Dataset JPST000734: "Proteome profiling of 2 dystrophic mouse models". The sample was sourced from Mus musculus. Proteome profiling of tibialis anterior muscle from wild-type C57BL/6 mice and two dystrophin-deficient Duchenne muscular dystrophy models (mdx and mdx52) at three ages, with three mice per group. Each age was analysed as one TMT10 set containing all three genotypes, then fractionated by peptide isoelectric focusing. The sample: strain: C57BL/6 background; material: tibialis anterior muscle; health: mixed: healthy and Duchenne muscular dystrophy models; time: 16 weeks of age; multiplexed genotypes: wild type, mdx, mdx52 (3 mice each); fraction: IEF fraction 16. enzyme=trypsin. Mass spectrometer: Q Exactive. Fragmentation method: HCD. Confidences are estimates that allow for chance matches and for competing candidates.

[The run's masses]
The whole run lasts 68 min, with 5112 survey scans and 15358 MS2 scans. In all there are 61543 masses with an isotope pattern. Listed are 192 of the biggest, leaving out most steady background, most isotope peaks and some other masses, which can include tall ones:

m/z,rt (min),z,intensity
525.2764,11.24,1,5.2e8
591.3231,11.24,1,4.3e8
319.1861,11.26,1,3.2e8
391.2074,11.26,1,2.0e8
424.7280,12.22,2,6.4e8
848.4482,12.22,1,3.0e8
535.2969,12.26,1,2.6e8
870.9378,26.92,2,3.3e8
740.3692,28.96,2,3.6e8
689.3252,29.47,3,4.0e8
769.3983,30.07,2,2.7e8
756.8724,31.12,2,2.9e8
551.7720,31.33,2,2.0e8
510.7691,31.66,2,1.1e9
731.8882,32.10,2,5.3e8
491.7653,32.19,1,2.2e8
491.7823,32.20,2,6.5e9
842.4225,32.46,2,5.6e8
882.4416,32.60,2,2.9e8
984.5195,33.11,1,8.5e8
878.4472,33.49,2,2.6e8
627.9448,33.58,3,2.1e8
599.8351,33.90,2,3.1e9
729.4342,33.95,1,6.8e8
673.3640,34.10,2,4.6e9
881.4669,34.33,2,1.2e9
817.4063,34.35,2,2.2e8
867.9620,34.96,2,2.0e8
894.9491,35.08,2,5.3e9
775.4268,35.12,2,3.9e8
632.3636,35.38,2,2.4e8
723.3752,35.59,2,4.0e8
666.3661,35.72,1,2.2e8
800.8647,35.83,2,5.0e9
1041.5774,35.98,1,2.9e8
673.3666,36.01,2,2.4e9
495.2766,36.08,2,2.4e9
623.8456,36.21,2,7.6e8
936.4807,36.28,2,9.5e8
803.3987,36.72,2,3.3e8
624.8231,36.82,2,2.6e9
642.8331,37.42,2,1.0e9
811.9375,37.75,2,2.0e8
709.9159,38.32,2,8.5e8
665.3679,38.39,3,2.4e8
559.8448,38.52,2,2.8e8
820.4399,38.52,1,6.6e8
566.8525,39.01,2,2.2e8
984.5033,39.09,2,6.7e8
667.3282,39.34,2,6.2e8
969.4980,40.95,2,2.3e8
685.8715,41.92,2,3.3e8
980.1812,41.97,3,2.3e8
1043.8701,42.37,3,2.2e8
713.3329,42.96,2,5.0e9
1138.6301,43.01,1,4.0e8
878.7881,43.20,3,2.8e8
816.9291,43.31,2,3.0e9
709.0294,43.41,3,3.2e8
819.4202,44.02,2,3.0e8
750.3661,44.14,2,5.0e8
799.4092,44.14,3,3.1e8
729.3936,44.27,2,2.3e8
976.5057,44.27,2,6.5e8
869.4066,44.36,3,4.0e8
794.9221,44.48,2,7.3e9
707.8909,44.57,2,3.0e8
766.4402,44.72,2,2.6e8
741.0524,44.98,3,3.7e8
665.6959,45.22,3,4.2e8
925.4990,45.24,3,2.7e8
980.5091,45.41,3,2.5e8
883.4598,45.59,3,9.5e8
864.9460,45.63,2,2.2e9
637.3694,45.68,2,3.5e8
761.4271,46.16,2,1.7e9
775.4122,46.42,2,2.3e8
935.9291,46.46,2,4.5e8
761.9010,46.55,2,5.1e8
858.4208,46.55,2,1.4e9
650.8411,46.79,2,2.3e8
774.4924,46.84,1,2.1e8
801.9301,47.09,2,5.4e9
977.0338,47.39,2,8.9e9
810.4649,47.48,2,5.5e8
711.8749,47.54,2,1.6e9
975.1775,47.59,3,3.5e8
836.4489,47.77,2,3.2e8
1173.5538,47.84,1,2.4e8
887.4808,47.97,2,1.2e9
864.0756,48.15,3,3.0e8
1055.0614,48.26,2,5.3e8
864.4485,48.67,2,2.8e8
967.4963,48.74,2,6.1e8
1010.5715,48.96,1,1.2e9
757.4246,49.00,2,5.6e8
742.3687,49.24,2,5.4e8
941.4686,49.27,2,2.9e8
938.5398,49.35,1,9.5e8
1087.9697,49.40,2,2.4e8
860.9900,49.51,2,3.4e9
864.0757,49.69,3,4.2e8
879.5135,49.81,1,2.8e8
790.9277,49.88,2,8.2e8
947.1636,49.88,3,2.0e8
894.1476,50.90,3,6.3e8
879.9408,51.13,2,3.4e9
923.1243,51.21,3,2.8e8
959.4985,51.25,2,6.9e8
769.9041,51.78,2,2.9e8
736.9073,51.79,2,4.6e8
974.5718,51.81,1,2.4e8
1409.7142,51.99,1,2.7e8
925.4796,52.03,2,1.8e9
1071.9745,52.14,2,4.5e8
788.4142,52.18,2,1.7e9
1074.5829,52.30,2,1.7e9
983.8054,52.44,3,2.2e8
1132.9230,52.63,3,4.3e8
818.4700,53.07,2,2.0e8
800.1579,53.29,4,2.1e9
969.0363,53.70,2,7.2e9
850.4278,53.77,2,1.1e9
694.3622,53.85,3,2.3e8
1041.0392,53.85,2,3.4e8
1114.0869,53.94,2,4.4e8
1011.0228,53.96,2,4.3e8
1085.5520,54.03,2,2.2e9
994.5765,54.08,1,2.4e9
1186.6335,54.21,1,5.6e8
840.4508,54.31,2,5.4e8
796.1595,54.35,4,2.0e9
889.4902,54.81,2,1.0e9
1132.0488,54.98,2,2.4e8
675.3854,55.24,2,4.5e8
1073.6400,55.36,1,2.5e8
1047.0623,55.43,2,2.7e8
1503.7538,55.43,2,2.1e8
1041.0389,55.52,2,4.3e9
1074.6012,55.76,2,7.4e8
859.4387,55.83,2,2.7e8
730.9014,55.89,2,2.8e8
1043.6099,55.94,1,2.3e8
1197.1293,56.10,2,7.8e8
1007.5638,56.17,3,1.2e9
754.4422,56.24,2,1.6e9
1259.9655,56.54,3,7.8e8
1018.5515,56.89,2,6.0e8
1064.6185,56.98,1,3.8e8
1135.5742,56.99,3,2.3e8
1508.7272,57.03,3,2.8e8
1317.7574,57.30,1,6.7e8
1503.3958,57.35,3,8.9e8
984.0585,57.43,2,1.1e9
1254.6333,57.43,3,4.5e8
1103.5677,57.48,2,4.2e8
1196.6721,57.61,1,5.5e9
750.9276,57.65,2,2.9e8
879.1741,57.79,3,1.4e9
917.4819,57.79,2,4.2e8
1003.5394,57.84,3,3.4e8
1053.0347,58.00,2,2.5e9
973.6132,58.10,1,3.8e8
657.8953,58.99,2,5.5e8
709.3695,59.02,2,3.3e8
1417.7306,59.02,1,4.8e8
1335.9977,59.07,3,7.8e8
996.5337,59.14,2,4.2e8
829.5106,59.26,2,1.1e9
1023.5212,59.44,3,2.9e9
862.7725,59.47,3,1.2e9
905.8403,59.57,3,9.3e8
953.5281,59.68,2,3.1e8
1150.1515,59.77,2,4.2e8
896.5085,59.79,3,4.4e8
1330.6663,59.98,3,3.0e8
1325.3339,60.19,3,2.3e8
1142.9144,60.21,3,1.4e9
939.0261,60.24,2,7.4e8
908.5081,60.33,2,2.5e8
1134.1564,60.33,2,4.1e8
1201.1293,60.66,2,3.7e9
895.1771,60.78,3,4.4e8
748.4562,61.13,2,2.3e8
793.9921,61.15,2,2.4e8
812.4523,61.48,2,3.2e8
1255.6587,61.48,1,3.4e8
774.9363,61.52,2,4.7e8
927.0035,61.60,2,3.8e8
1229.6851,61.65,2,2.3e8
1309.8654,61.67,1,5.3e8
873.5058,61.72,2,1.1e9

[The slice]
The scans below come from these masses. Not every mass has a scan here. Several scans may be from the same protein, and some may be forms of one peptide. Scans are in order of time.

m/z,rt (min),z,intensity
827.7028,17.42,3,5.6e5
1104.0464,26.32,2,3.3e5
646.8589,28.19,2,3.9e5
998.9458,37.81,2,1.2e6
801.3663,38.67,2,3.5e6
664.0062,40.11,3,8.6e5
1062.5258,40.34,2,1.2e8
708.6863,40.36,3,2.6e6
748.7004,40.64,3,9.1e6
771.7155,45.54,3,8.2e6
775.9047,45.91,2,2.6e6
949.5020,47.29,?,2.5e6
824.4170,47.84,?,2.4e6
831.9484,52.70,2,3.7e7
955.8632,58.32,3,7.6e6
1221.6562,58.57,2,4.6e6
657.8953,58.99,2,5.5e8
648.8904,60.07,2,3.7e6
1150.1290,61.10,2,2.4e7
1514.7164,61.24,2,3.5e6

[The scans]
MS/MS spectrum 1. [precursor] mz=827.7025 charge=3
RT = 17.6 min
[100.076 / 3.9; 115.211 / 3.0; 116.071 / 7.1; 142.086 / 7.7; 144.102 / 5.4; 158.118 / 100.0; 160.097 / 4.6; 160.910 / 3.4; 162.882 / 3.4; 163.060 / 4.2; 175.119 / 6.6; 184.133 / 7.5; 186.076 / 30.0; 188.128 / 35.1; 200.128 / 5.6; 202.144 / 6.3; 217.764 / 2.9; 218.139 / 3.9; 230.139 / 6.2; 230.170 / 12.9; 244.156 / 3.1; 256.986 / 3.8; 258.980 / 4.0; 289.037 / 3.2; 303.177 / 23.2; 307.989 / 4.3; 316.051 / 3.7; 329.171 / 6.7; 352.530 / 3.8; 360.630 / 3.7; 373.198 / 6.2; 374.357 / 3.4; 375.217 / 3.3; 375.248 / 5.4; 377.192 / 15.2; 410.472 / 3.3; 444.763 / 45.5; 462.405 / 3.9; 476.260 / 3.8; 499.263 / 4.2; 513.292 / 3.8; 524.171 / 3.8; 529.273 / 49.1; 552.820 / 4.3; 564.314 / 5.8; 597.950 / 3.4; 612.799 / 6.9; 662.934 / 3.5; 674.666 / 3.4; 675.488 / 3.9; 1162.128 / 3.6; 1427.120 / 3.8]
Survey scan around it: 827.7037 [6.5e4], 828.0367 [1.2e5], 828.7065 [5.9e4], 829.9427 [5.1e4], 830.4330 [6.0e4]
Best hit: not identified

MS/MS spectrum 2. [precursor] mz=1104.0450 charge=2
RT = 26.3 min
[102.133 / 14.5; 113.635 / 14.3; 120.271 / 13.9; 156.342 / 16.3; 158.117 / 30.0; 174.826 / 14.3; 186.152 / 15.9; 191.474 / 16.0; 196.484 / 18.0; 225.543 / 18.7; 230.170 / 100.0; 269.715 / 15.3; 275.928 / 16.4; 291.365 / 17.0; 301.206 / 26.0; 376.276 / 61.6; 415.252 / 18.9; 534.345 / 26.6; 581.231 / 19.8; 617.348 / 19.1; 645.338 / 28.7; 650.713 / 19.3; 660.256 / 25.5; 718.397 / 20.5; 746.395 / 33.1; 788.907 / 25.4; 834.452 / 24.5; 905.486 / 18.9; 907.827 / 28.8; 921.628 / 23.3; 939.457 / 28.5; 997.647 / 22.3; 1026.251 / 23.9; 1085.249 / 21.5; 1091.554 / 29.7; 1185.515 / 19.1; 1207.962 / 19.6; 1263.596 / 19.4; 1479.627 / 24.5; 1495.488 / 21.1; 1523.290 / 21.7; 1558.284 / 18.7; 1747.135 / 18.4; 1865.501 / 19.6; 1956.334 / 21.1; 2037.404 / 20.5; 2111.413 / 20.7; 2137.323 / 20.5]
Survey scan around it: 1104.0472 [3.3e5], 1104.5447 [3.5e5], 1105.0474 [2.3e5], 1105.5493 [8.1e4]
Best hit: (+229.16)-AGGTETPSAN(+0.98)GEAGGGESAK(+229.16)
Assignment confidence: very likely
What each peak is: {"whole tag": 230.170, "b1": 301.206, "y1": 376.276, "b3": 415.252, "y3": 534.345, "a5": 617.348, "b5": 645.338, "a6": 718.397, "b6": 746.395, "y7": 834.452, "y8": 905.486, "y10": 1091.554}

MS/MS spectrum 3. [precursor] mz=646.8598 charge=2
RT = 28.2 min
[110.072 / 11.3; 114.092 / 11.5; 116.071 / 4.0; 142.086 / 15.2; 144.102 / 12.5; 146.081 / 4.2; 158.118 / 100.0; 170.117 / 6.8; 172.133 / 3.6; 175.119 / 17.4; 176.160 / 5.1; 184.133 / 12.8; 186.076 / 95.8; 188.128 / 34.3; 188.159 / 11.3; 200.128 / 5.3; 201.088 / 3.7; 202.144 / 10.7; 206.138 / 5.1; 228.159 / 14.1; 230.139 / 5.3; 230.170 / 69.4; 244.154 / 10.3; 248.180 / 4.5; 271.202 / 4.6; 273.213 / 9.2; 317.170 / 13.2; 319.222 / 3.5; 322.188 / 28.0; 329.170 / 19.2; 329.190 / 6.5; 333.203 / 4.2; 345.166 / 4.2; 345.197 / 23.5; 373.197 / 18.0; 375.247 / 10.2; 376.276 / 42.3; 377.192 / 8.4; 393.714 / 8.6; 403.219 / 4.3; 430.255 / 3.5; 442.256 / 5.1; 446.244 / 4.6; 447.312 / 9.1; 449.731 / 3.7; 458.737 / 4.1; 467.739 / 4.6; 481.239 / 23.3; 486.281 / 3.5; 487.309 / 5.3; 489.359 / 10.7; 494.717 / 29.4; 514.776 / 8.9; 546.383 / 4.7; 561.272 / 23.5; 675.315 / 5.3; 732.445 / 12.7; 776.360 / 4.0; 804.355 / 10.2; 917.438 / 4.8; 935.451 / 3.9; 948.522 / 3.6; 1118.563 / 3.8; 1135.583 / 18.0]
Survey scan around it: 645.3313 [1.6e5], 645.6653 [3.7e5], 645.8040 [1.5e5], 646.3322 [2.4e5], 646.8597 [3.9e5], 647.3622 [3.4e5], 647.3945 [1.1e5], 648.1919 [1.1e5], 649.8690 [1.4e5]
Best hit: (+229.16)-DTDNELK(+229.16)
Assignment confidence: near certain
What each peak is: {"whole tag": 230.170, "b1": 345.197, "y1": 376.276, "b2": 446.244, "y2": 489.359, "b3": 561.272, "b4": 675.315, "y4": 732.445, "a5": 776.360, "b5": 804.355, "b6": 917.438, "y6": 948.522}

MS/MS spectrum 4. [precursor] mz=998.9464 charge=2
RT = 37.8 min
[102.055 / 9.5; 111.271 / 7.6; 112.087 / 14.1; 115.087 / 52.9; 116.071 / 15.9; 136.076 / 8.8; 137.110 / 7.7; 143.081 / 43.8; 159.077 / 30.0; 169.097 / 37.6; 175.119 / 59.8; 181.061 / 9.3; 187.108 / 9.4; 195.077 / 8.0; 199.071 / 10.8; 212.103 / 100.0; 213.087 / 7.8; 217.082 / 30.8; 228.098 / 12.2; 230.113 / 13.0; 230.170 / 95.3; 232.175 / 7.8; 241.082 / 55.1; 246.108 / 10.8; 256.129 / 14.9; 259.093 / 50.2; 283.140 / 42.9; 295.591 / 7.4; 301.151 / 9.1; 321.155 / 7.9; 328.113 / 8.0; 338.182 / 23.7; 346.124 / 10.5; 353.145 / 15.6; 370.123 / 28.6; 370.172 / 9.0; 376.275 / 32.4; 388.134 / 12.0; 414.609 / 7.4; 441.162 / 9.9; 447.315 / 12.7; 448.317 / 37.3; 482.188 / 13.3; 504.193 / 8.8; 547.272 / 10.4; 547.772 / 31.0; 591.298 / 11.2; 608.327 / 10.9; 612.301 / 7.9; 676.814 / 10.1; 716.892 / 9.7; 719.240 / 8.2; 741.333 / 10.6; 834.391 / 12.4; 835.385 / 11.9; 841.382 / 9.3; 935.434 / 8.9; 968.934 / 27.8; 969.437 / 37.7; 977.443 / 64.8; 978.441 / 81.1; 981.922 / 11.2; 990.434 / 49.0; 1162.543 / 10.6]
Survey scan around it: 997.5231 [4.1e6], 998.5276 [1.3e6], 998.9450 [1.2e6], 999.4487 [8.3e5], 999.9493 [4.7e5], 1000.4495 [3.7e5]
Best hit: no reliable match

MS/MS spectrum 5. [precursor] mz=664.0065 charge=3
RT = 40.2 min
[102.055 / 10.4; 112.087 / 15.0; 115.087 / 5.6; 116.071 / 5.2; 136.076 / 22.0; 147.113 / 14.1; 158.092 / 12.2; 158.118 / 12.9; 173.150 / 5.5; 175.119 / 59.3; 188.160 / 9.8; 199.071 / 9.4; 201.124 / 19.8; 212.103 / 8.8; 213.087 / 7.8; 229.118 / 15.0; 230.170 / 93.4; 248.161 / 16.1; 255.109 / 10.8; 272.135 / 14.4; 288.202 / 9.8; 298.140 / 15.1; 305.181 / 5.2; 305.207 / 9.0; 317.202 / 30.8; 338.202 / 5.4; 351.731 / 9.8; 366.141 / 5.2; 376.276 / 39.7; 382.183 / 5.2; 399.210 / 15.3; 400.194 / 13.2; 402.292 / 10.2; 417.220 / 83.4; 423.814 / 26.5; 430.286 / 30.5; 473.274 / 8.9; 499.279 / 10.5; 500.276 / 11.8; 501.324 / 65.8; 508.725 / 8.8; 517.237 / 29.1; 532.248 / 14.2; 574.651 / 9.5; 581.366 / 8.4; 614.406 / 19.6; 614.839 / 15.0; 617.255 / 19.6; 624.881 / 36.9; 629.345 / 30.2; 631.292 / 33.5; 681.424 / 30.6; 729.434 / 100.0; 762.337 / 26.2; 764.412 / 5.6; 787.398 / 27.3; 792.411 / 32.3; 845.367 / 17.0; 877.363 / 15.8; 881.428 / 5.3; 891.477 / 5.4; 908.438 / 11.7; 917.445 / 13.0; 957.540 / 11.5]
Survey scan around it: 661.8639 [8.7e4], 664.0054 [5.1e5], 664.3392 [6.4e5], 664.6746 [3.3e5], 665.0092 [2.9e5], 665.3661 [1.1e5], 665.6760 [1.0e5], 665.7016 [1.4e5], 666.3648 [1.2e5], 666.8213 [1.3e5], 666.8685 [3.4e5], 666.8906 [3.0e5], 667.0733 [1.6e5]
Best hit: (+229.16)-SLALDIDRDTEDQNR
Assignment confidence: near certain
What each peak is: {"immonium E": 102.055, "immonium R-17": 112.087, "y1-17": 158.092, "y1": 175.119, "LD-28 internal": 201.124, "LD internal": 229.118, "whole tag": 230.170, "y2-17": 272.135, "b1": 317.202, "y3-18": 399.210, "y3-17": 400.194, "a2": 402.292, "y3": 417.220, "b2": 430.286, "b3": 501.324, "y8-17^2+": 508.725, "y8^2+": 517.237, "y4": 532.248, "b4": 614.406, "b9^2+": 614.839, "y10^2+": 631.292, "b5": 729.434, "y6": 762.337, "b12^2+": 787.398, "y7": 877.363, "b7": 957.540}

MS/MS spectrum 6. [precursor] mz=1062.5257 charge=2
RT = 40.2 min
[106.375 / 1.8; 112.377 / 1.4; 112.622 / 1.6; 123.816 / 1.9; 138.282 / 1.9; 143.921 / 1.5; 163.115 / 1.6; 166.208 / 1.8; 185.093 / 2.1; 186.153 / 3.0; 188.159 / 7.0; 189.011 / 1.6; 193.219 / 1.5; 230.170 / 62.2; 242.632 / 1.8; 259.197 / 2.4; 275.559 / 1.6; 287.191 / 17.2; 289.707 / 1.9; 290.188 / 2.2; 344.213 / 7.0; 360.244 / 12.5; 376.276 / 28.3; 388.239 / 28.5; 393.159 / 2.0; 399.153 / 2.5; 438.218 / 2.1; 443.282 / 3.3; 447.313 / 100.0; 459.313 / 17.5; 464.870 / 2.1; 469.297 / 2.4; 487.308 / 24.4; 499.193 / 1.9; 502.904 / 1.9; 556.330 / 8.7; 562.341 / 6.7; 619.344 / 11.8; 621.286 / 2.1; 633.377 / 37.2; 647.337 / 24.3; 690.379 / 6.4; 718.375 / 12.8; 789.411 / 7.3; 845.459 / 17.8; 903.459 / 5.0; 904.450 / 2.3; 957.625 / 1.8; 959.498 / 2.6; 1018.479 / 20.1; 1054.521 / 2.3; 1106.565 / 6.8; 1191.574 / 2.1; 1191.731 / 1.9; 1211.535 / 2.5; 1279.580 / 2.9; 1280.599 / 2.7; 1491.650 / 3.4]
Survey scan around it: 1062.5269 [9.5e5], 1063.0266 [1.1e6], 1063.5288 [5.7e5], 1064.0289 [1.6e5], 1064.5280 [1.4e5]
Best hit: (+229.16)-GTVC(+57.02)AANDFNPDADAK(+229.16)
Assignment confidence: near certain
What each peak is: {"whole tag": 230.170, "a1": 259.197, "b1": 287.191, "a2": 360.244, "y1": 376.276, "b2": 388.239, "PDAD internal": 399.153, "y2": 447.313, "a3": 459.313, "b3-18": 469.297, "b3": 487.308, "y3": 562.341, "a4": 619.344, "y4": 633.377, "b4": 647.337, "a5": 690.379, "b5": 718.375, "b6": 789.411, "y6": 845.459, "b7": 903.459, "y7": 959.498, "b8": 1018.479, "y8": 1106.565}

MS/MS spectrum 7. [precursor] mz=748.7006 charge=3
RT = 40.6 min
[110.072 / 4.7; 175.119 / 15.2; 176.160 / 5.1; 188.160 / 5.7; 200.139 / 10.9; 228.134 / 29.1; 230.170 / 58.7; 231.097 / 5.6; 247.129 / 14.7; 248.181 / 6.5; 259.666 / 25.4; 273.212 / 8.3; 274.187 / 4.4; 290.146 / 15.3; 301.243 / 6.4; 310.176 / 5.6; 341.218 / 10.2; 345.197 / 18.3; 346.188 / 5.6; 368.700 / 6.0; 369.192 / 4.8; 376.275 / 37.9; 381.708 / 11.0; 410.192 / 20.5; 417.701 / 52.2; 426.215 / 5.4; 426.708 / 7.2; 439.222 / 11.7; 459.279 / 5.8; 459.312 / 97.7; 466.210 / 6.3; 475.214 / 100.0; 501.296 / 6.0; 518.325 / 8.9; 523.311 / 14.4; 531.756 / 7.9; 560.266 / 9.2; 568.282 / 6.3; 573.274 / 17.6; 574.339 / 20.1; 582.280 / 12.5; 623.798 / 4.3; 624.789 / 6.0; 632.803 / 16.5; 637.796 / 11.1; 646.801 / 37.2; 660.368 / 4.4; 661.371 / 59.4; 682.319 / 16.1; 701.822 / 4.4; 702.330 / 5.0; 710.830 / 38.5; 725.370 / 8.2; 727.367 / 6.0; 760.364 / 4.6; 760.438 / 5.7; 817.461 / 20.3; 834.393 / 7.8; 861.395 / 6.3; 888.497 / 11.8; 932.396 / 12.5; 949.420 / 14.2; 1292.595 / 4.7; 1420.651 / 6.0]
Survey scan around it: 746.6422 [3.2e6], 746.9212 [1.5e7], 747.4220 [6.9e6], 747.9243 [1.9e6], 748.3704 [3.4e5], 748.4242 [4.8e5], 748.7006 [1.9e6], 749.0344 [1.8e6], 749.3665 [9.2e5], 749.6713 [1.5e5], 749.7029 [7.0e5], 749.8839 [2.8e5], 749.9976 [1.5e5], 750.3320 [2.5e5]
Best hit: (+229.16)-DRW(+31.99)DDLTEAGVSDM(+15.99)K(+229.16)
Assignment confidence: very likely
What each peak is: {"AGV internal": 228.134, "whole tag": 230.170, "TE internal": 231.097, "b1": 345.197, "y1": 376.275, "b4^2+": 417.701, "y2-64": 459.312, "b5-18^2+": 466.210, "b5^2+": 475.214, "b2": 501.296, "y2": 523.311, "b6^2+": 531.756, "b7-18^2+": 573.274, "y3-64": 574.339, "b7^2+": 582.280, "b8-18^2+": 637.796, "b8^2+": 646.801, "y4-64": 661.371, "b9^2+": 682.319, "b10-18^2+": 701.822, "b10-18^2+ isotope": 702.330, "b10^2+": 710.830, "y4": 725.370, "p-64^3+": 727.367, "b11^2+": 760.364, "y5-64": 760.438, "y6-64": 817.461, "b4": 834.393, "b13^2+": 861.395, "y7-64": 888.497, "b5-17": 932.396, "b5": 949.420, "b8": 1292.595, "b10": 1420.651}

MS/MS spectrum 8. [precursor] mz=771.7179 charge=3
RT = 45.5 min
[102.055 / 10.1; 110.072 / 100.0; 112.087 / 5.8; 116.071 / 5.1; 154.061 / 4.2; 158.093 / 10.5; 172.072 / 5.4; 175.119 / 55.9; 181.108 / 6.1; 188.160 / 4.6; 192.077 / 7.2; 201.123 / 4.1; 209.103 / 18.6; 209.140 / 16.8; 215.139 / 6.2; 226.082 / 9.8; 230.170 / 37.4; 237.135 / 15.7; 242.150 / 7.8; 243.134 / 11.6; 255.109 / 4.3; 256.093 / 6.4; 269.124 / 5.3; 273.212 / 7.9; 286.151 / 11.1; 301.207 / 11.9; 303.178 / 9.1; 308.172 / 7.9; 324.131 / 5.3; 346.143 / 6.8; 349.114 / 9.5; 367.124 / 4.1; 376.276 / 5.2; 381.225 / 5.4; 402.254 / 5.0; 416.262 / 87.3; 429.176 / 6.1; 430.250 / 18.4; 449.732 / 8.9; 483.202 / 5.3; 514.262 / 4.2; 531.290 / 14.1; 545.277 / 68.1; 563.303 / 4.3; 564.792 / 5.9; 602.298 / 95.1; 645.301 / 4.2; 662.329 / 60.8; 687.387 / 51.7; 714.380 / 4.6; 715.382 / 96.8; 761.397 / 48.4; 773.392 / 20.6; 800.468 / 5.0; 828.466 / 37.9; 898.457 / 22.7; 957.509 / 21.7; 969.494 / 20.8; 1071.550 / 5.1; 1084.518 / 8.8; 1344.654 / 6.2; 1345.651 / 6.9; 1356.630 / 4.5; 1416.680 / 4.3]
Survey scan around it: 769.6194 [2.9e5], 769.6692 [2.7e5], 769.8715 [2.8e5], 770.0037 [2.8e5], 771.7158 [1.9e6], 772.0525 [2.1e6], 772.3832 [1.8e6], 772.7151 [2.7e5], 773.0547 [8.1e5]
Best hit: (+229.16)-AEDGILENGTDAHVMDLQR
Assignment confidence: near certain
What each peak is: {"immonium E": 102.055, "immonium H": 110.072, "immonium R-17": 112.087, "y1-17": 158.093, "NG internal": 172.072, "y1": 175.119, "AH-28 internal": 181.108, "AH internal": 209.103, "HV-28 internal": 209.140, "LE-28 internal": 215.139, "whole tag": 230.170, "HV internal": 237.135, "LQ internal": 242.150, "LE internal": 243.134, "a1": 273.212, "y2-17": 286.151, "b1": 301.207, "y2": 303.178, "AHV internal": 308.172, "DAH internal": 324.131, "VMD internal": 346.143, "a2": 402.254, "y3": 416.262, "b2": 430.250, "y7^2+": 449.732, "HVMD internal": 483.202, "y4-17": 514.262, "y4": 531.290, "b3": 545.277, "b4": 602.298, "y5-17": 645.301, "y5": 662.329, "a5": 687.387, "b5": 715.382, "y6": 761.397, "a6": 800.468, "b6": 828.466, "y7": 898.457, "b7": 957.509, "y8": 969.494, "b8": 1071.550, "y9": 1084.518, "b11": 1344.654, "b11 isotope": 1345.651, "y12": 1356.630}

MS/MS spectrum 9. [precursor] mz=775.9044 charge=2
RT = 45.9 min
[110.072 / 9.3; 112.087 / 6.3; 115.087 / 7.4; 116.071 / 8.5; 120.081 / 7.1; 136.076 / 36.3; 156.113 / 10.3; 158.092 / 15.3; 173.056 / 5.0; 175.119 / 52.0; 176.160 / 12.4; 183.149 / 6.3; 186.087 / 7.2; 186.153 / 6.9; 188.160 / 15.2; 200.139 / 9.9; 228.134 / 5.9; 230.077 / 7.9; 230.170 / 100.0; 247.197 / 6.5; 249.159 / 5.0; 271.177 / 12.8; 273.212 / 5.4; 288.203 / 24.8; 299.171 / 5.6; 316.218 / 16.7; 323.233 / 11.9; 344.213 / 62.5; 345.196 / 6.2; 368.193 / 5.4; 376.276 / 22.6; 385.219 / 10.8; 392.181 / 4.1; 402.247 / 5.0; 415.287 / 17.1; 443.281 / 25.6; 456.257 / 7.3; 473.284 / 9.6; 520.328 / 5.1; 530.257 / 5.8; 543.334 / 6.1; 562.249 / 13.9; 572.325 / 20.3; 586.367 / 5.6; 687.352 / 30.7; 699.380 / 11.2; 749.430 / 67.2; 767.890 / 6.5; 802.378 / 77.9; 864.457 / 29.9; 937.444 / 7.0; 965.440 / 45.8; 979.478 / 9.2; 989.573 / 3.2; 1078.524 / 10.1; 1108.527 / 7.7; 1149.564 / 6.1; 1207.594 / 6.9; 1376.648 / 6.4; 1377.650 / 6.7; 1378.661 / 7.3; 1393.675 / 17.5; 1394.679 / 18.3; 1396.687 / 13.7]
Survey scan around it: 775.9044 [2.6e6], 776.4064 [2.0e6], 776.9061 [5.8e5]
Best hit: (+229.16)-NVEDDYIANLR
Assignment confidence: near certain
What each peak is: {"immonium R-17": 112.087, "immonium Y": 136.076, "y1-17": 158.092, "y1": 175.119, "AN internal": 186.087, "NL-28 internal": 200.139, "NL internal": 228.134, "whole tag": 230.170, "y2-17": 271.177, "y2": 288.203, "IAN internal": 299.171, "a1": 316.218, "b1": 344.213, "y3-17": 385.219, "DYI internal": 392.181, "y3": 402.247, "a2": 415.287, "b2": 443.281, "y4-17": 456.257, "y4": 473.284, "b3": 572.325, "y5": 586.367, "b4": 687.352, "y6": 749.430, "b5": 802.378, "y7": 864.457, "a6": 937.444, "b6": 965.440, "y8": 979.478, "b7": 1078.524, "y9": 1108.527, "b8": 1149.564, "y10": 1207.594}

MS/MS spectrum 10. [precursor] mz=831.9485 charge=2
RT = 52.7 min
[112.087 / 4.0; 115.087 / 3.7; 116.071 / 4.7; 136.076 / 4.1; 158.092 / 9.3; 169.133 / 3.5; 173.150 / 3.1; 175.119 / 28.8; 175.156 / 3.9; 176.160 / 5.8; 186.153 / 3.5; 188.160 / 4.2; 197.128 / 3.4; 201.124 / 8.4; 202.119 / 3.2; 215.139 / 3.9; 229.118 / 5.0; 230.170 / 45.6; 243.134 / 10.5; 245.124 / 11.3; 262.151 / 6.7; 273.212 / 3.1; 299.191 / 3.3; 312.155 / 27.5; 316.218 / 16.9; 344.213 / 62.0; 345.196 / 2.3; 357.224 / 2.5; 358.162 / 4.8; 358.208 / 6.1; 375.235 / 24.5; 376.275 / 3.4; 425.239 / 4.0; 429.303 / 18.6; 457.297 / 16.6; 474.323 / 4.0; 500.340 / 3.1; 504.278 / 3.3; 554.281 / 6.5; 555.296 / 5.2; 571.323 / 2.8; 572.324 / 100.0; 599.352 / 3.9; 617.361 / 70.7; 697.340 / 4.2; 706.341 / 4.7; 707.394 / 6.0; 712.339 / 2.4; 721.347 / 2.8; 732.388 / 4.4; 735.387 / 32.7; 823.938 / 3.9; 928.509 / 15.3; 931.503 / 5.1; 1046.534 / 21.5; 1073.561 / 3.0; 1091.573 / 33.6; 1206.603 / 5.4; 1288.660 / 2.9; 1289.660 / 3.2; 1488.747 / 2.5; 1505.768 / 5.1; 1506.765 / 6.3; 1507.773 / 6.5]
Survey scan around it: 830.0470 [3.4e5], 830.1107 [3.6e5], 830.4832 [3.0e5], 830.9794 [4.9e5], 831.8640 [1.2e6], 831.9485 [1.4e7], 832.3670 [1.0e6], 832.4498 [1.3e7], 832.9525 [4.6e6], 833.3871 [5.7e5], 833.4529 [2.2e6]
Best hit: (+229.16)-NIDYPVDLEISR
Assignment confidence: near certain
What each peak is: {"immonium R-17": 112.087, "immonium Y": 136.076, "y1-17": 158.092, "PV-28 internal": 169.133, "y1": 175.119, "PV internal": 197.128, "IS internal": 201.124, "LE-28 internal": 215.139, "ID internal": 229.118, "whole tag": 230.170, "LE internal": 243.134, "y2-17": 245.124, "y2": 262.151, "PVD internal": 312.155, "a1": 316.218, "b1": 344.213, "y3-18": 357.224, "DLE internal": 358.162, "y3-17": 358.208, "y3": 375.235, "PVDL internal": 425.239, "a2": 429.303, "b2": 457.297, "y4": 504.278, "PVDLE internal": 554.281, "b3-17": 555.296, "b3": 572.324, "y5-18": 599.352, "y5": 617.361, "a4": 707.394, "y6": 732.388, "b4": 735.387, "y8": 928.509, "b6": 931.503, "b7": 1046.534, "y9-18": 1073.561, "y9": 1091.573, "y10": 1206.603, "b9": 1288.660, "b9 isotope": 1289.660}

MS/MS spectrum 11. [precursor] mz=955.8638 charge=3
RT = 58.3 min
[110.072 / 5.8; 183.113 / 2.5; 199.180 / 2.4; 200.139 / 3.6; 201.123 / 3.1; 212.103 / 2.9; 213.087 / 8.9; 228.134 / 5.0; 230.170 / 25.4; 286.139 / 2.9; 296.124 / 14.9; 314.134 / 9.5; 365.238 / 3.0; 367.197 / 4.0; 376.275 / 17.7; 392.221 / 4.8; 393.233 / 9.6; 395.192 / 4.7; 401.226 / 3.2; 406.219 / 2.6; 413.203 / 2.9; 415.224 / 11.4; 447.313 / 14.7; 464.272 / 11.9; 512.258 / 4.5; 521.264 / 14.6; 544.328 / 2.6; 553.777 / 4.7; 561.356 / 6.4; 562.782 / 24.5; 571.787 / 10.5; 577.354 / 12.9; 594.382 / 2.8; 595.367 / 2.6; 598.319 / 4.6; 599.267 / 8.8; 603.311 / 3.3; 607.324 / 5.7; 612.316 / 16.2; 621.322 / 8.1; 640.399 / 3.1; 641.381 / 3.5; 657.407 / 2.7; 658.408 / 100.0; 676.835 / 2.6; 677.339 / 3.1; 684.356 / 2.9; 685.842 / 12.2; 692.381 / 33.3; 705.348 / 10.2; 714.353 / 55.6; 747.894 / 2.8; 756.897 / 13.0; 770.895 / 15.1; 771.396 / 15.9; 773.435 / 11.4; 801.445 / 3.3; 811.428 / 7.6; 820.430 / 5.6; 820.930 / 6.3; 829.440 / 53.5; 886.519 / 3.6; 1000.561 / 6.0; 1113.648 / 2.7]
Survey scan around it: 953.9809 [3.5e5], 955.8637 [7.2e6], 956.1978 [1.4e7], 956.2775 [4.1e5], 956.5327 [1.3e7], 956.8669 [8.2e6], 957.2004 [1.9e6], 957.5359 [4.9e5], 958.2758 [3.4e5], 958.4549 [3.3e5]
Best hit: (+229.16)-YALN(+0.98)HPDTVEGLVLINIDPNAK(+229.16)
Assignment confidence: near certain
What each peak is: {"immonium H": 110.072, "TV-18 internal": 183.113, "IN-28 internal": 200.139, "TV internal": 201.123, "PN internal": 212.103, "PD internal": 213.087, "IN internal": 228.134, "whole tag": 230.170, "VEG internal": 286.139, "PDT-18 internal": 296.124, "PDT internal": 314.134, "a1": 365.238, "y1": 376.275, "b1": 393.233, "b5-18^2+": 406.219, "PDTV internal": 413.203, "b5^2+": 415.224, "y2": 447.313, "b2": 464.272, "b7-18^2+": 512.258, "b7^2+": 521.264, "y3-17": 544.328, "y3": 561.356, "b8-18^2+": 562.782, "b8^2+": 571.787, "b3": 577.354, "PDTVEG internal": 599.267, "b9-18^2+": 612.316, "b9^2+": 621.322, "y4-18": 640.399, "y4-17": 641.381, "y4": 658.408, "b10-18^2+": 676.835, "b10-18^2+ isotope": 677.339, "b10^2+": 685.842, "b4": 692.381, "b11-18^2+": 705.348, "b11^2+": 714.353, "b12^2+": 770.895, "b12^2+ isotope": 771.396, "y5": 773.435, "a5": 801.445, "b5-18": 811.428, "b13^2+": 820.430, "b13^2+ isotope": 820.930, "b5": 829.440, "y6": 886.519, "y7": 1000.561, "y8": 1113.648}

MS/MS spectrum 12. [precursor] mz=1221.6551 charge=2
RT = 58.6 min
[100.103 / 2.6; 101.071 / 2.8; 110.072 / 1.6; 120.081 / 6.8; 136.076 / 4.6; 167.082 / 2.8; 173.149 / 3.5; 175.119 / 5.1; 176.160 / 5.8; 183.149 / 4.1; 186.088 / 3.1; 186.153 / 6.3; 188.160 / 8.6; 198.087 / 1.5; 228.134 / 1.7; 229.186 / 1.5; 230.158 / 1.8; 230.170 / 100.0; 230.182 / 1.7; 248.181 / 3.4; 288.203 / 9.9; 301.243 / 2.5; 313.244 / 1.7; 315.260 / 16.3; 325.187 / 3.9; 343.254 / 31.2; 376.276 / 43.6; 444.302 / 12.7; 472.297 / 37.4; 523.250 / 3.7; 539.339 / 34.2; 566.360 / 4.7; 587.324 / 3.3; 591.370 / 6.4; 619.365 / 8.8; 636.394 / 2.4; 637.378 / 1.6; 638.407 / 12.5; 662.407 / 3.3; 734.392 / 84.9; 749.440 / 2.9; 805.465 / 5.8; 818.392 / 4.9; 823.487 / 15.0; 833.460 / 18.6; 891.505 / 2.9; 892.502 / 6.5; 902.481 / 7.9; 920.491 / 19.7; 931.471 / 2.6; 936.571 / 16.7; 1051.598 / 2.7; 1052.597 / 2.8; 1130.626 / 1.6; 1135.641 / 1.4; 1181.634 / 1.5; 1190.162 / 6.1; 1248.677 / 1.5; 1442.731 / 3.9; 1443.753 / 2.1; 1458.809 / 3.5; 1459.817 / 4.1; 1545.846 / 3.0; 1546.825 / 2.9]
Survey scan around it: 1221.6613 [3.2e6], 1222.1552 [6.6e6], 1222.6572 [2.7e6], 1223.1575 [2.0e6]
Best hit: (+229.16)-LEFDVSPLNM(+15.99)DIGQVYK(+229.16)
Assignment confidence: near certain
What each peak is: {"immonium Q": 101.071, "immonium F": 120.081, "immonium Y": 136.076, "GQ internal": 186.088, "LN internal": 228.134, "whole tag": 230.170, "a1": 315.260, "PLN internal": 325.187, "b1": 343.254, "y1": 376.276, "a2": 444.302, "b2": 472.297, "y2": 539.339, "a3": 591.370, "b3": 619.365, "y3": 638.407, "b4": 734.392, "y4-17": 749.440, "a5": 805.465, "y5": 823.487, "b5": 833.460, "a6": 892.502, "b6-18": 902.481, "b6": 920.491, "y6": 936.571, "y7": 1051.598, "y7 isotope": 1052.597, "b8": 1130.626, "y9-64": 1248.677, "b11-64": 1442.731, "y11-64": 1458.809, "y11-64 isotope": 1459.817, "y12-64": 1545.846}

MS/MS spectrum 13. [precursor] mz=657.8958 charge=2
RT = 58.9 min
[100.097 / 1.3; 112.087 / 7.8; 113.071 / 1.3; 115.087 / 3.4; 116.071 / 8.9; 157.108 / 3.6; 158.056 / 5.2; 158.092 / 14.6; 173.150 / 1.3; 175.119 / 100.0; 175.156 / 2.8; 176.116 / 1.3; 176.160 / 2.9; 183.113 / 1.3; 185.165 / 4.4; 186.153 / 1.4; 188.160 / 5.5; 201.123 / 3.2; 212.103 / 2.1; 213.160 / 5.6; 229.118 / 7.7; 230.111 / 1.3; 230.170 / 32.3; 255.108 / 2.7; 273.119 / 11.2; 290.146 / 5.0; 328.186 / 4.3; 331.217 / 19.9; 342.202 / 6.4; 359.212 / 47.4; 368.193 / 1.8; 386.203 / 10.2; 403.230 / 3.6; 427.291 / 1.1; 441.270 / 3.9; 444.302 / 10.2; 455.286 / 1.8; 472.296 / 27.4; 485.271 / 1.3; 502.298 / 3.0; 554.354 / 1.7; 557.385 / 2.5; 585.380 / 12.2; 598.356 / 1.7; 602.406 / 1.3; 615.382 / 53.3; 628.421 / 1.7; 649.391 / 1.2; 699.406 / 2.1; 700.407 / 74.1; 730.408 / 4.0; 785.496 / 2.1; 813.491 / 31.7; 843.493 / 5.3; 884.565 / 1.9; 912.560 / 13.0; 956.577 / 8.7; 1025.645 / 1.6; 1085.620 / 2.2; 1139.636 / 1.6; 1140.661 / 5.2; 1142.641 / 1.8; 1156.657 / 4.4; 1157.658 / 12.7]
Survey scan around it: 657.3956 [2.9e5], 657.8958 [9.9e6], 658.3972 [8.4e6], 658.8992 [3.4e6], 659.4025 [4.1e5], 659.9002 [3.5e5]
Best hit: (+229.16)-EIIDLVLDR
Assignment confidence: near certain
What each peak is: {"immonium R-17": 112.087, "y1-18": 157.108, "y1-17": 158.092, "y1": 175.119, "LV-28 internal": 185.165, "ID-28 internal": 201.123, "LV internal": 213.160, "ID internal": 229.118, "whole tag": 230.170, "y2-17": 273.119, "y2": 290.146, "DLV internal": 328.186, "a1": 331.217, "IID internal": 342.202, "b1": 359.212, "y3-17": 386.203, "y3": 403.230, "IDLV internal": 441.270, "a2": 444.302, "IIDL internal": 455.286, "b2": 472.296, "y4-17": 485.271, "y4": 502.298, "a3": 557.385, "b3": 585.380, "y5-17": 598.356, "y5": 615.382, "b4": 700.407, "y6": 730.408, "a5": 785.496, "b5": 813.491, "y7": 843.493, "a6": 884.565, "b6": 912.560, "y8": 956.577, "b7": 1025.645, "b8": 1140.661}

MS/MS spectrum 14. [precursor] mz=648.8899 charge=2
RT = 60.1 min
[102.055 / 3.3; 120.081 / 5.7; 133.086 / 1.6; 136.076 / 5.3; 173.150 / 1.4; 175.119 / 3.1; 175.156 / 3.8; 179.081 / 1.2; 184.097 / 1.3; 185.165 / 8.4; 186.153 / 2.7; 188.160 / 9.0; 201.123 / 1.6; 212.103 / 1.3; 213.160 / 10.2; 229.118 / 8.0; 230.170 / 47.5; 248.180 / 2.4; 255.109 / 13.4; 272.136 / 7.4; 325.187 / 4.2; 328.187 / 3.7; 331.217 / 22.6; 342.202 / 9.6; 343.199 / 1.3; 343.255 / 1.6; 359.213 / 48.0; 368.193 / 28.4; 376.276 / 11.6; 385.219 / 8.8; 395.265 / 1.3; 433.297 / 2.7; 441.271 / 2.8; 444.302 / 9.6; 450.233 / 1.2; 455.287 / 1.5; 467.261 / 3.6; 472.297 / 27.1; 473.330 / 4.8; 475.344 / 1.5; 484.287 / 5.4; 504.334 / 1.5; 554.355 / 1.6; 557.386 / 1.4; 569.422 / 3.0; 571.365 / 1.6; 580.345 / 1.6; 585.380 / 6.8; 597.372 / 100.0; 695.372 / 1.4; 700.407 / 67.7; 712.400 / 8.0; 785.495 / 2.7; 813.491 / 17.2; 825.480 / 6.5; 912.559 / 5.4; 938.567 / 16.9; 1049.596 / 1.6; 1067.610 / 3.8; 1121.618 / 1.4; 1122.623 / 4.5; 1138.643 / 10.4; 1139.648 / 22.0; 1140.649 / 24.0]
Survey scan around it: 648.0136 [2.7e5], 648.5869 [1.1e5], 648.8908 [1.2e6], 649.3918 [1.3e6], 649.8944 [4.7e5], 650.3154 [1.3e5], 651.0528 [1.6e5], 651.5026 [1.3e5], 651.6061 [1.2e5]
Against scan 13, the neutral mass is about 18.01 Da lighter. The peaks in common include that scan's b1, b2, b3, b4, b5, b6 and y1. Shifted by that mass: that scan's y2 to 272.136, y3 to 385.219, y4 to 484.287, y5 to 597.372, y6 to 712.400.
Best hit: (+229.16)-EIIDLVLD(-18.01)R
Assignment confidence: very likely
What each peak is: {"immonium E": 102.055, "y1": 175.119, "LV-28 internal": 185.165, "ID-28 internal": 201.123, "LV internal": 213.160, "ID internal": 229.118, "whole tag": 230.170, "y2-17": 255.109, "y2": 272.136, "DLV internal": 328.187, "a1": 331.217, "IID internal": 342.202, "b1": 359.213, "y3-17": 368.193, "y3": 385.219, "IDLV internal": 441.271, "a2": 444.302, "IIDL internal": 455.287, "y4-17": 467.261, "b2": 472.297, "y4": 484.287, "a3": 557.386, "y5-17": 580.345, "b3": 585.380, "y5": 597.372, "y6-17": 695.372, "b4": 700.407, "y6": 712.400, "a5": 785.495, "b5": 813.491, "y7": 825.480, "b6": 912.559, "y8": 938.567}

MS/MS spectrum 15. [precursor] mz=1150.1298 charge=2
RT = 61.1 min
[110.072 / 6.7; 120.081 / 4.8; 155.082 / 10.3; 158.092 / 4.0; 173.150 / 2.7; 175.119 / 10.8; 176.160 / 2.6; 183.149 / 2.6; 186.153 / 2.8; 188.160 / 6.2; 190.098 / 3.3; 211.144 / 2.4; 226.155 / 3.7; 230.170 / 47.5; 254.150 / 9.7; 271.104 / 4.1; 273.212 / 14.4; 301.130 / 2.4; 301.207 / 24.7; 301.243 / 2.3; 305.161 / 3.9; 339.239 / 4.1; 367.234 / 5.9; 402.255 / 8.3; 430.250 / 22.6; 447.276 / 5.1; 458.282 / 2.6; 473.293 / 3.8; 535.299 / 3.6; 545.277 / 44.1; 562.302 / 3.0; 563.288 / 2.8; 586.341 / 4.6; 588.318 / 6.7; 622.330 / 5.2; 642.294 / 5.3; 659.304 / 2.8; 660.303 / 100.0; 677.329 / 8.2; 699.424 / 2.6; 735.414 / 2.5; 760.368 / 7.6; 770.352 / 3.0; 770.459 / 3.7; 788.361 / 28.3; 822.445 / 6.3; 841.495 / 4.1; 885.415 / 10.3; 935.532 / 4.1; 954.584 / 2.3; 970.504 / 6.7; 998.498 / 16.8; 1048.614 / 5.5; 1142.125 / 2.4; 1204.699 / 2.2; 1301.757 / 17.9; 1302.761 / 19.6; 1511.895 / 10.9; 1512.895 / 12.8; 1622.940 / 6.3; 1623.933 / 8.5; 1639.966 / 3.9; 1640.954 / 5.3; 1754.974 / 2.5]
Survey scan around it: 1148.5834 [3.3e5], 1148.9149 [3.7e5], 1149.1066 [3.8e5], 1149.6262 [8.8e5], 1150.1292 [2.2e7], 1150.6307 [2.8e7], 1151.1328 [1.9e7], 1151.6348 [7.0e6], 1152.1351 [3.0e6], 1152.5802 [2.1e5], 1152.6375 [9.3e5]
Best hit: (+229.16)-AEDDQPLPGVLLSLSGGVFR
Assignment confidence: near certain
What each peak is: {"immonium F": 120.081, "PG internal": 155.082, "y1-17": 158.092, "y1": 175.119, "PL-28 internal": 183.149, "PL internal": 211.144, "whole tag": 230.170, "PGV internal": 254.150, "a1": 273.212, "b1": 301.207, "y2-17": 305.161, "LPGV internal": 367.234, "a2": 402.255, "b2": 430.250, "y5": 535.299, "b3": 545.277, "y6": 622.330, "b4-18": 642.294, "b4": 660.303, "y7": 735.414, "a5": 760.368, "b5-18": 770.352, "b5": 788.361, "y8": 822.445, "b6": 885.415, "y9": 935.532, "a7": 970.504, "b7": 998.498, "y10": 1048.614, "y12": 1204.699, "y13": 1301.757, "y13 isotope": 1302.761, "y15": 1511.895, "y15 isotope": 1512.895, "y16-17": 1622.940, "y16-17 isotope": 1623.933, "y16": 1639.966, "y17": 1754.974}

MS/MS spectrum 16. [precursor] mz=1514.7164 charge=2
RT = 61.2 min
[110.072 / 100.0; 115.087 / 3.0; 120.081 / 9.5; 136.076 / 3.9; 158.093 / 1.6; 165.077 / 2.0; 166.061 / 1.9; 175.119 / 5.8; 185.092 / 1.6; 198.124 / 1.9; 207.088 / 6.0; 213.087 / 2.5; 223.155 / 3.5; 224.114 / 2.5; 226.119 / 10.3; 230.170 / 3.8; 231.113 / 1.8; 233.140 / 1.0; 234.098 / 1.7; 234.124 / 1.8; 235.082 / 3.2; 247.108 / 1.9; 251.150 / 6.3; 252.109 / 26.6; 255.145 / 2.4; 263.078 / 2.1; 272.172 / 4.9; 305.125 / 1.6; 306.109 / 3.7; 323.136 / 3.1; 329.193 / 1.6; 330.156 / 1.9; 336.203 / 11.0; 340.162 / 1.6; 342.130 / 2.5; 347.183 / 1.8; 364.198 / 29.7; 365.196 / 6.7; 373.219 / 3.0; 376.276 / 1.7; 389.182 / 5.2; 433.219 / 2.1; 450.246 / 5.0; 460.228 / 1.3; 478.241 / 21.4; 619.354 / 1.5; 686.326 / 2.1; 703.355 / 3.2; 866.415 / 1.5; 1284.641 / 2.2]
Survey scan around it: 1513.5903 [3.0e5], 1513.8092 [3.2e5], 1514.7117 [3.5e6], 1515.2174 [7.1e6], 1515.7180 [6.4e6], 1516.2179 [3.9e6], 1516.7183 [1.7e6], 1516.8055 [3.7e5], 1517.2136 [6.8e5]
Best hit: (+42.01)-ALHNPQYIFGDFSPDEFNQFFVTPR
Assignment confidence: very likely
What each peak is: {"immonium H": 110.072, "immonium F": 120.081, "immonium Y": 136.076, "y1-17": 158.093, "y1": 175.119, "SP internal": 185.092, "PQ-28 internal": 198.124, "PD internal": 213.087, "LH-28 internal": 223.155, "HN-28 internal": 224.114, "PQ internal": 226.119, "LH internal": 251.150, "HN internal": 252.109, "y2-17": 255.145, "y2": 272.172, "a3": 336.203, "NPQ internal": 340.162, "PDE internal": 342.130, "b3": 364.198, "LHN internal": 365.196, "y3": 373.219, "PQY internal": 389.182, "a4": 450.246, "b4-18": 460.228, "b4": 478.241, "y5": 619.354, "b6-17": 686.326, "b6": 703.355, "b7": 866.415, "y10": 1284.641}

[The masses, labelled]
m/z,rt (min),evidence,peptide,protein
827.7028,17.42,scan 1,unknown,-
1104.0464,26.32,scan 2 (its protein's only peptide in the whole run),(+229.16)-AGGTETPSAN(+0.98)GEAGGGESAK(+229.16),Dnajb12 (rests on one peptide)
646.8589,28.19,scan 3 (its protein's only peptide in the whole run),(+229.16)-DTDNELK(+229.16),Cnnm4 (rests on one peptide)
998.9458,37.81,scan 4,unknown,-
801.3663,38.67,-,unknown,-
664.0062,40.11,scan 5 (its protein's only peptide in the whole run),(+229.16)-SLALDIDRDTEDQNR,Bet1l (rests on one peptide)
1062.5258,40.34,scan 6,(+229.16)-GTVC(+57.02)AANDFNPDADAK(+229.16),Anxa6
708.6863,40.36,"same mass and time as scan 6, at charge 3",(+229.16)-GTVC(+57.02)AANDFNPDADAK(+229.16),Anxa6
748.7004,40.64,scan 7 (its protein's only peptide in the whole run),(+229.16)-DRW(+31.99)DDLTEAGVSDM(+15.99)K(+229.16),Podxl (rests on one peptide)
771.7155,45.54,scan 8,(+229.16)-AEDGILENGTDAHVMDLQR,Lrrfip1 (or a close relative)
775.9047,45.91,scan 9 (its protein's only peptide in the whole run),(+229.16)-NVEDDYIANLR,Dnajb12 (rests on one peptide)
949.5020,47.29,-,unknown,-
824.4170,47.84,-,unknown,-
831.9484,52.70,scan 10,(+229.16)-NIDYPVDLEISR,Usp10
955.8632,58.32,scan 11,(+229.16)-YALN(+0.98)HPDTVEGLVLINIDPNAK(+229.16),Ndrg2
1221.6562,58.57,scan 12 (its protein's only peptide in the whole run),(+229.16)-LEFDVSPLNM(+15.99)DIGQVYK(+229.16),Aasdhppt (rests on one peptide)
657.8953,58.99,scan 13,(+229.16)-EIIDLVLDR,Tuba1a (or a close relative)
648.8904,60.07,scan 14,(+229.16)-EIIDLVLD(-18.01)R,Tuba1a (or a close relative)
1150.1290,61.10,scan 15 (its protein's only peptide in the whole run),(+229.16)-AEDDQPLPGVLLSLSGGVFR,Nomo1 (rests on one peptide)
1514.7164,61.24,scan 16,(+42.01)-ALHNPQYIFGDFSPDEFNQFFVTPR,Usp10

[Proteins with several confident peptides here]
- Scans 2 and 9: 2 peptides of DnaJ homolog subfamily B member 12 (Dnajb12, Q9QYI4). These scans cover residues 74-93 and 317-327 of its 376 residues.
- Scans 10 and 16: 2 peptides of Ubiquitin carboxyl-terminal hydrolase 10 (Usp10, P52479). These scans cover residues 2-26 and 697-708 of its 792 residues.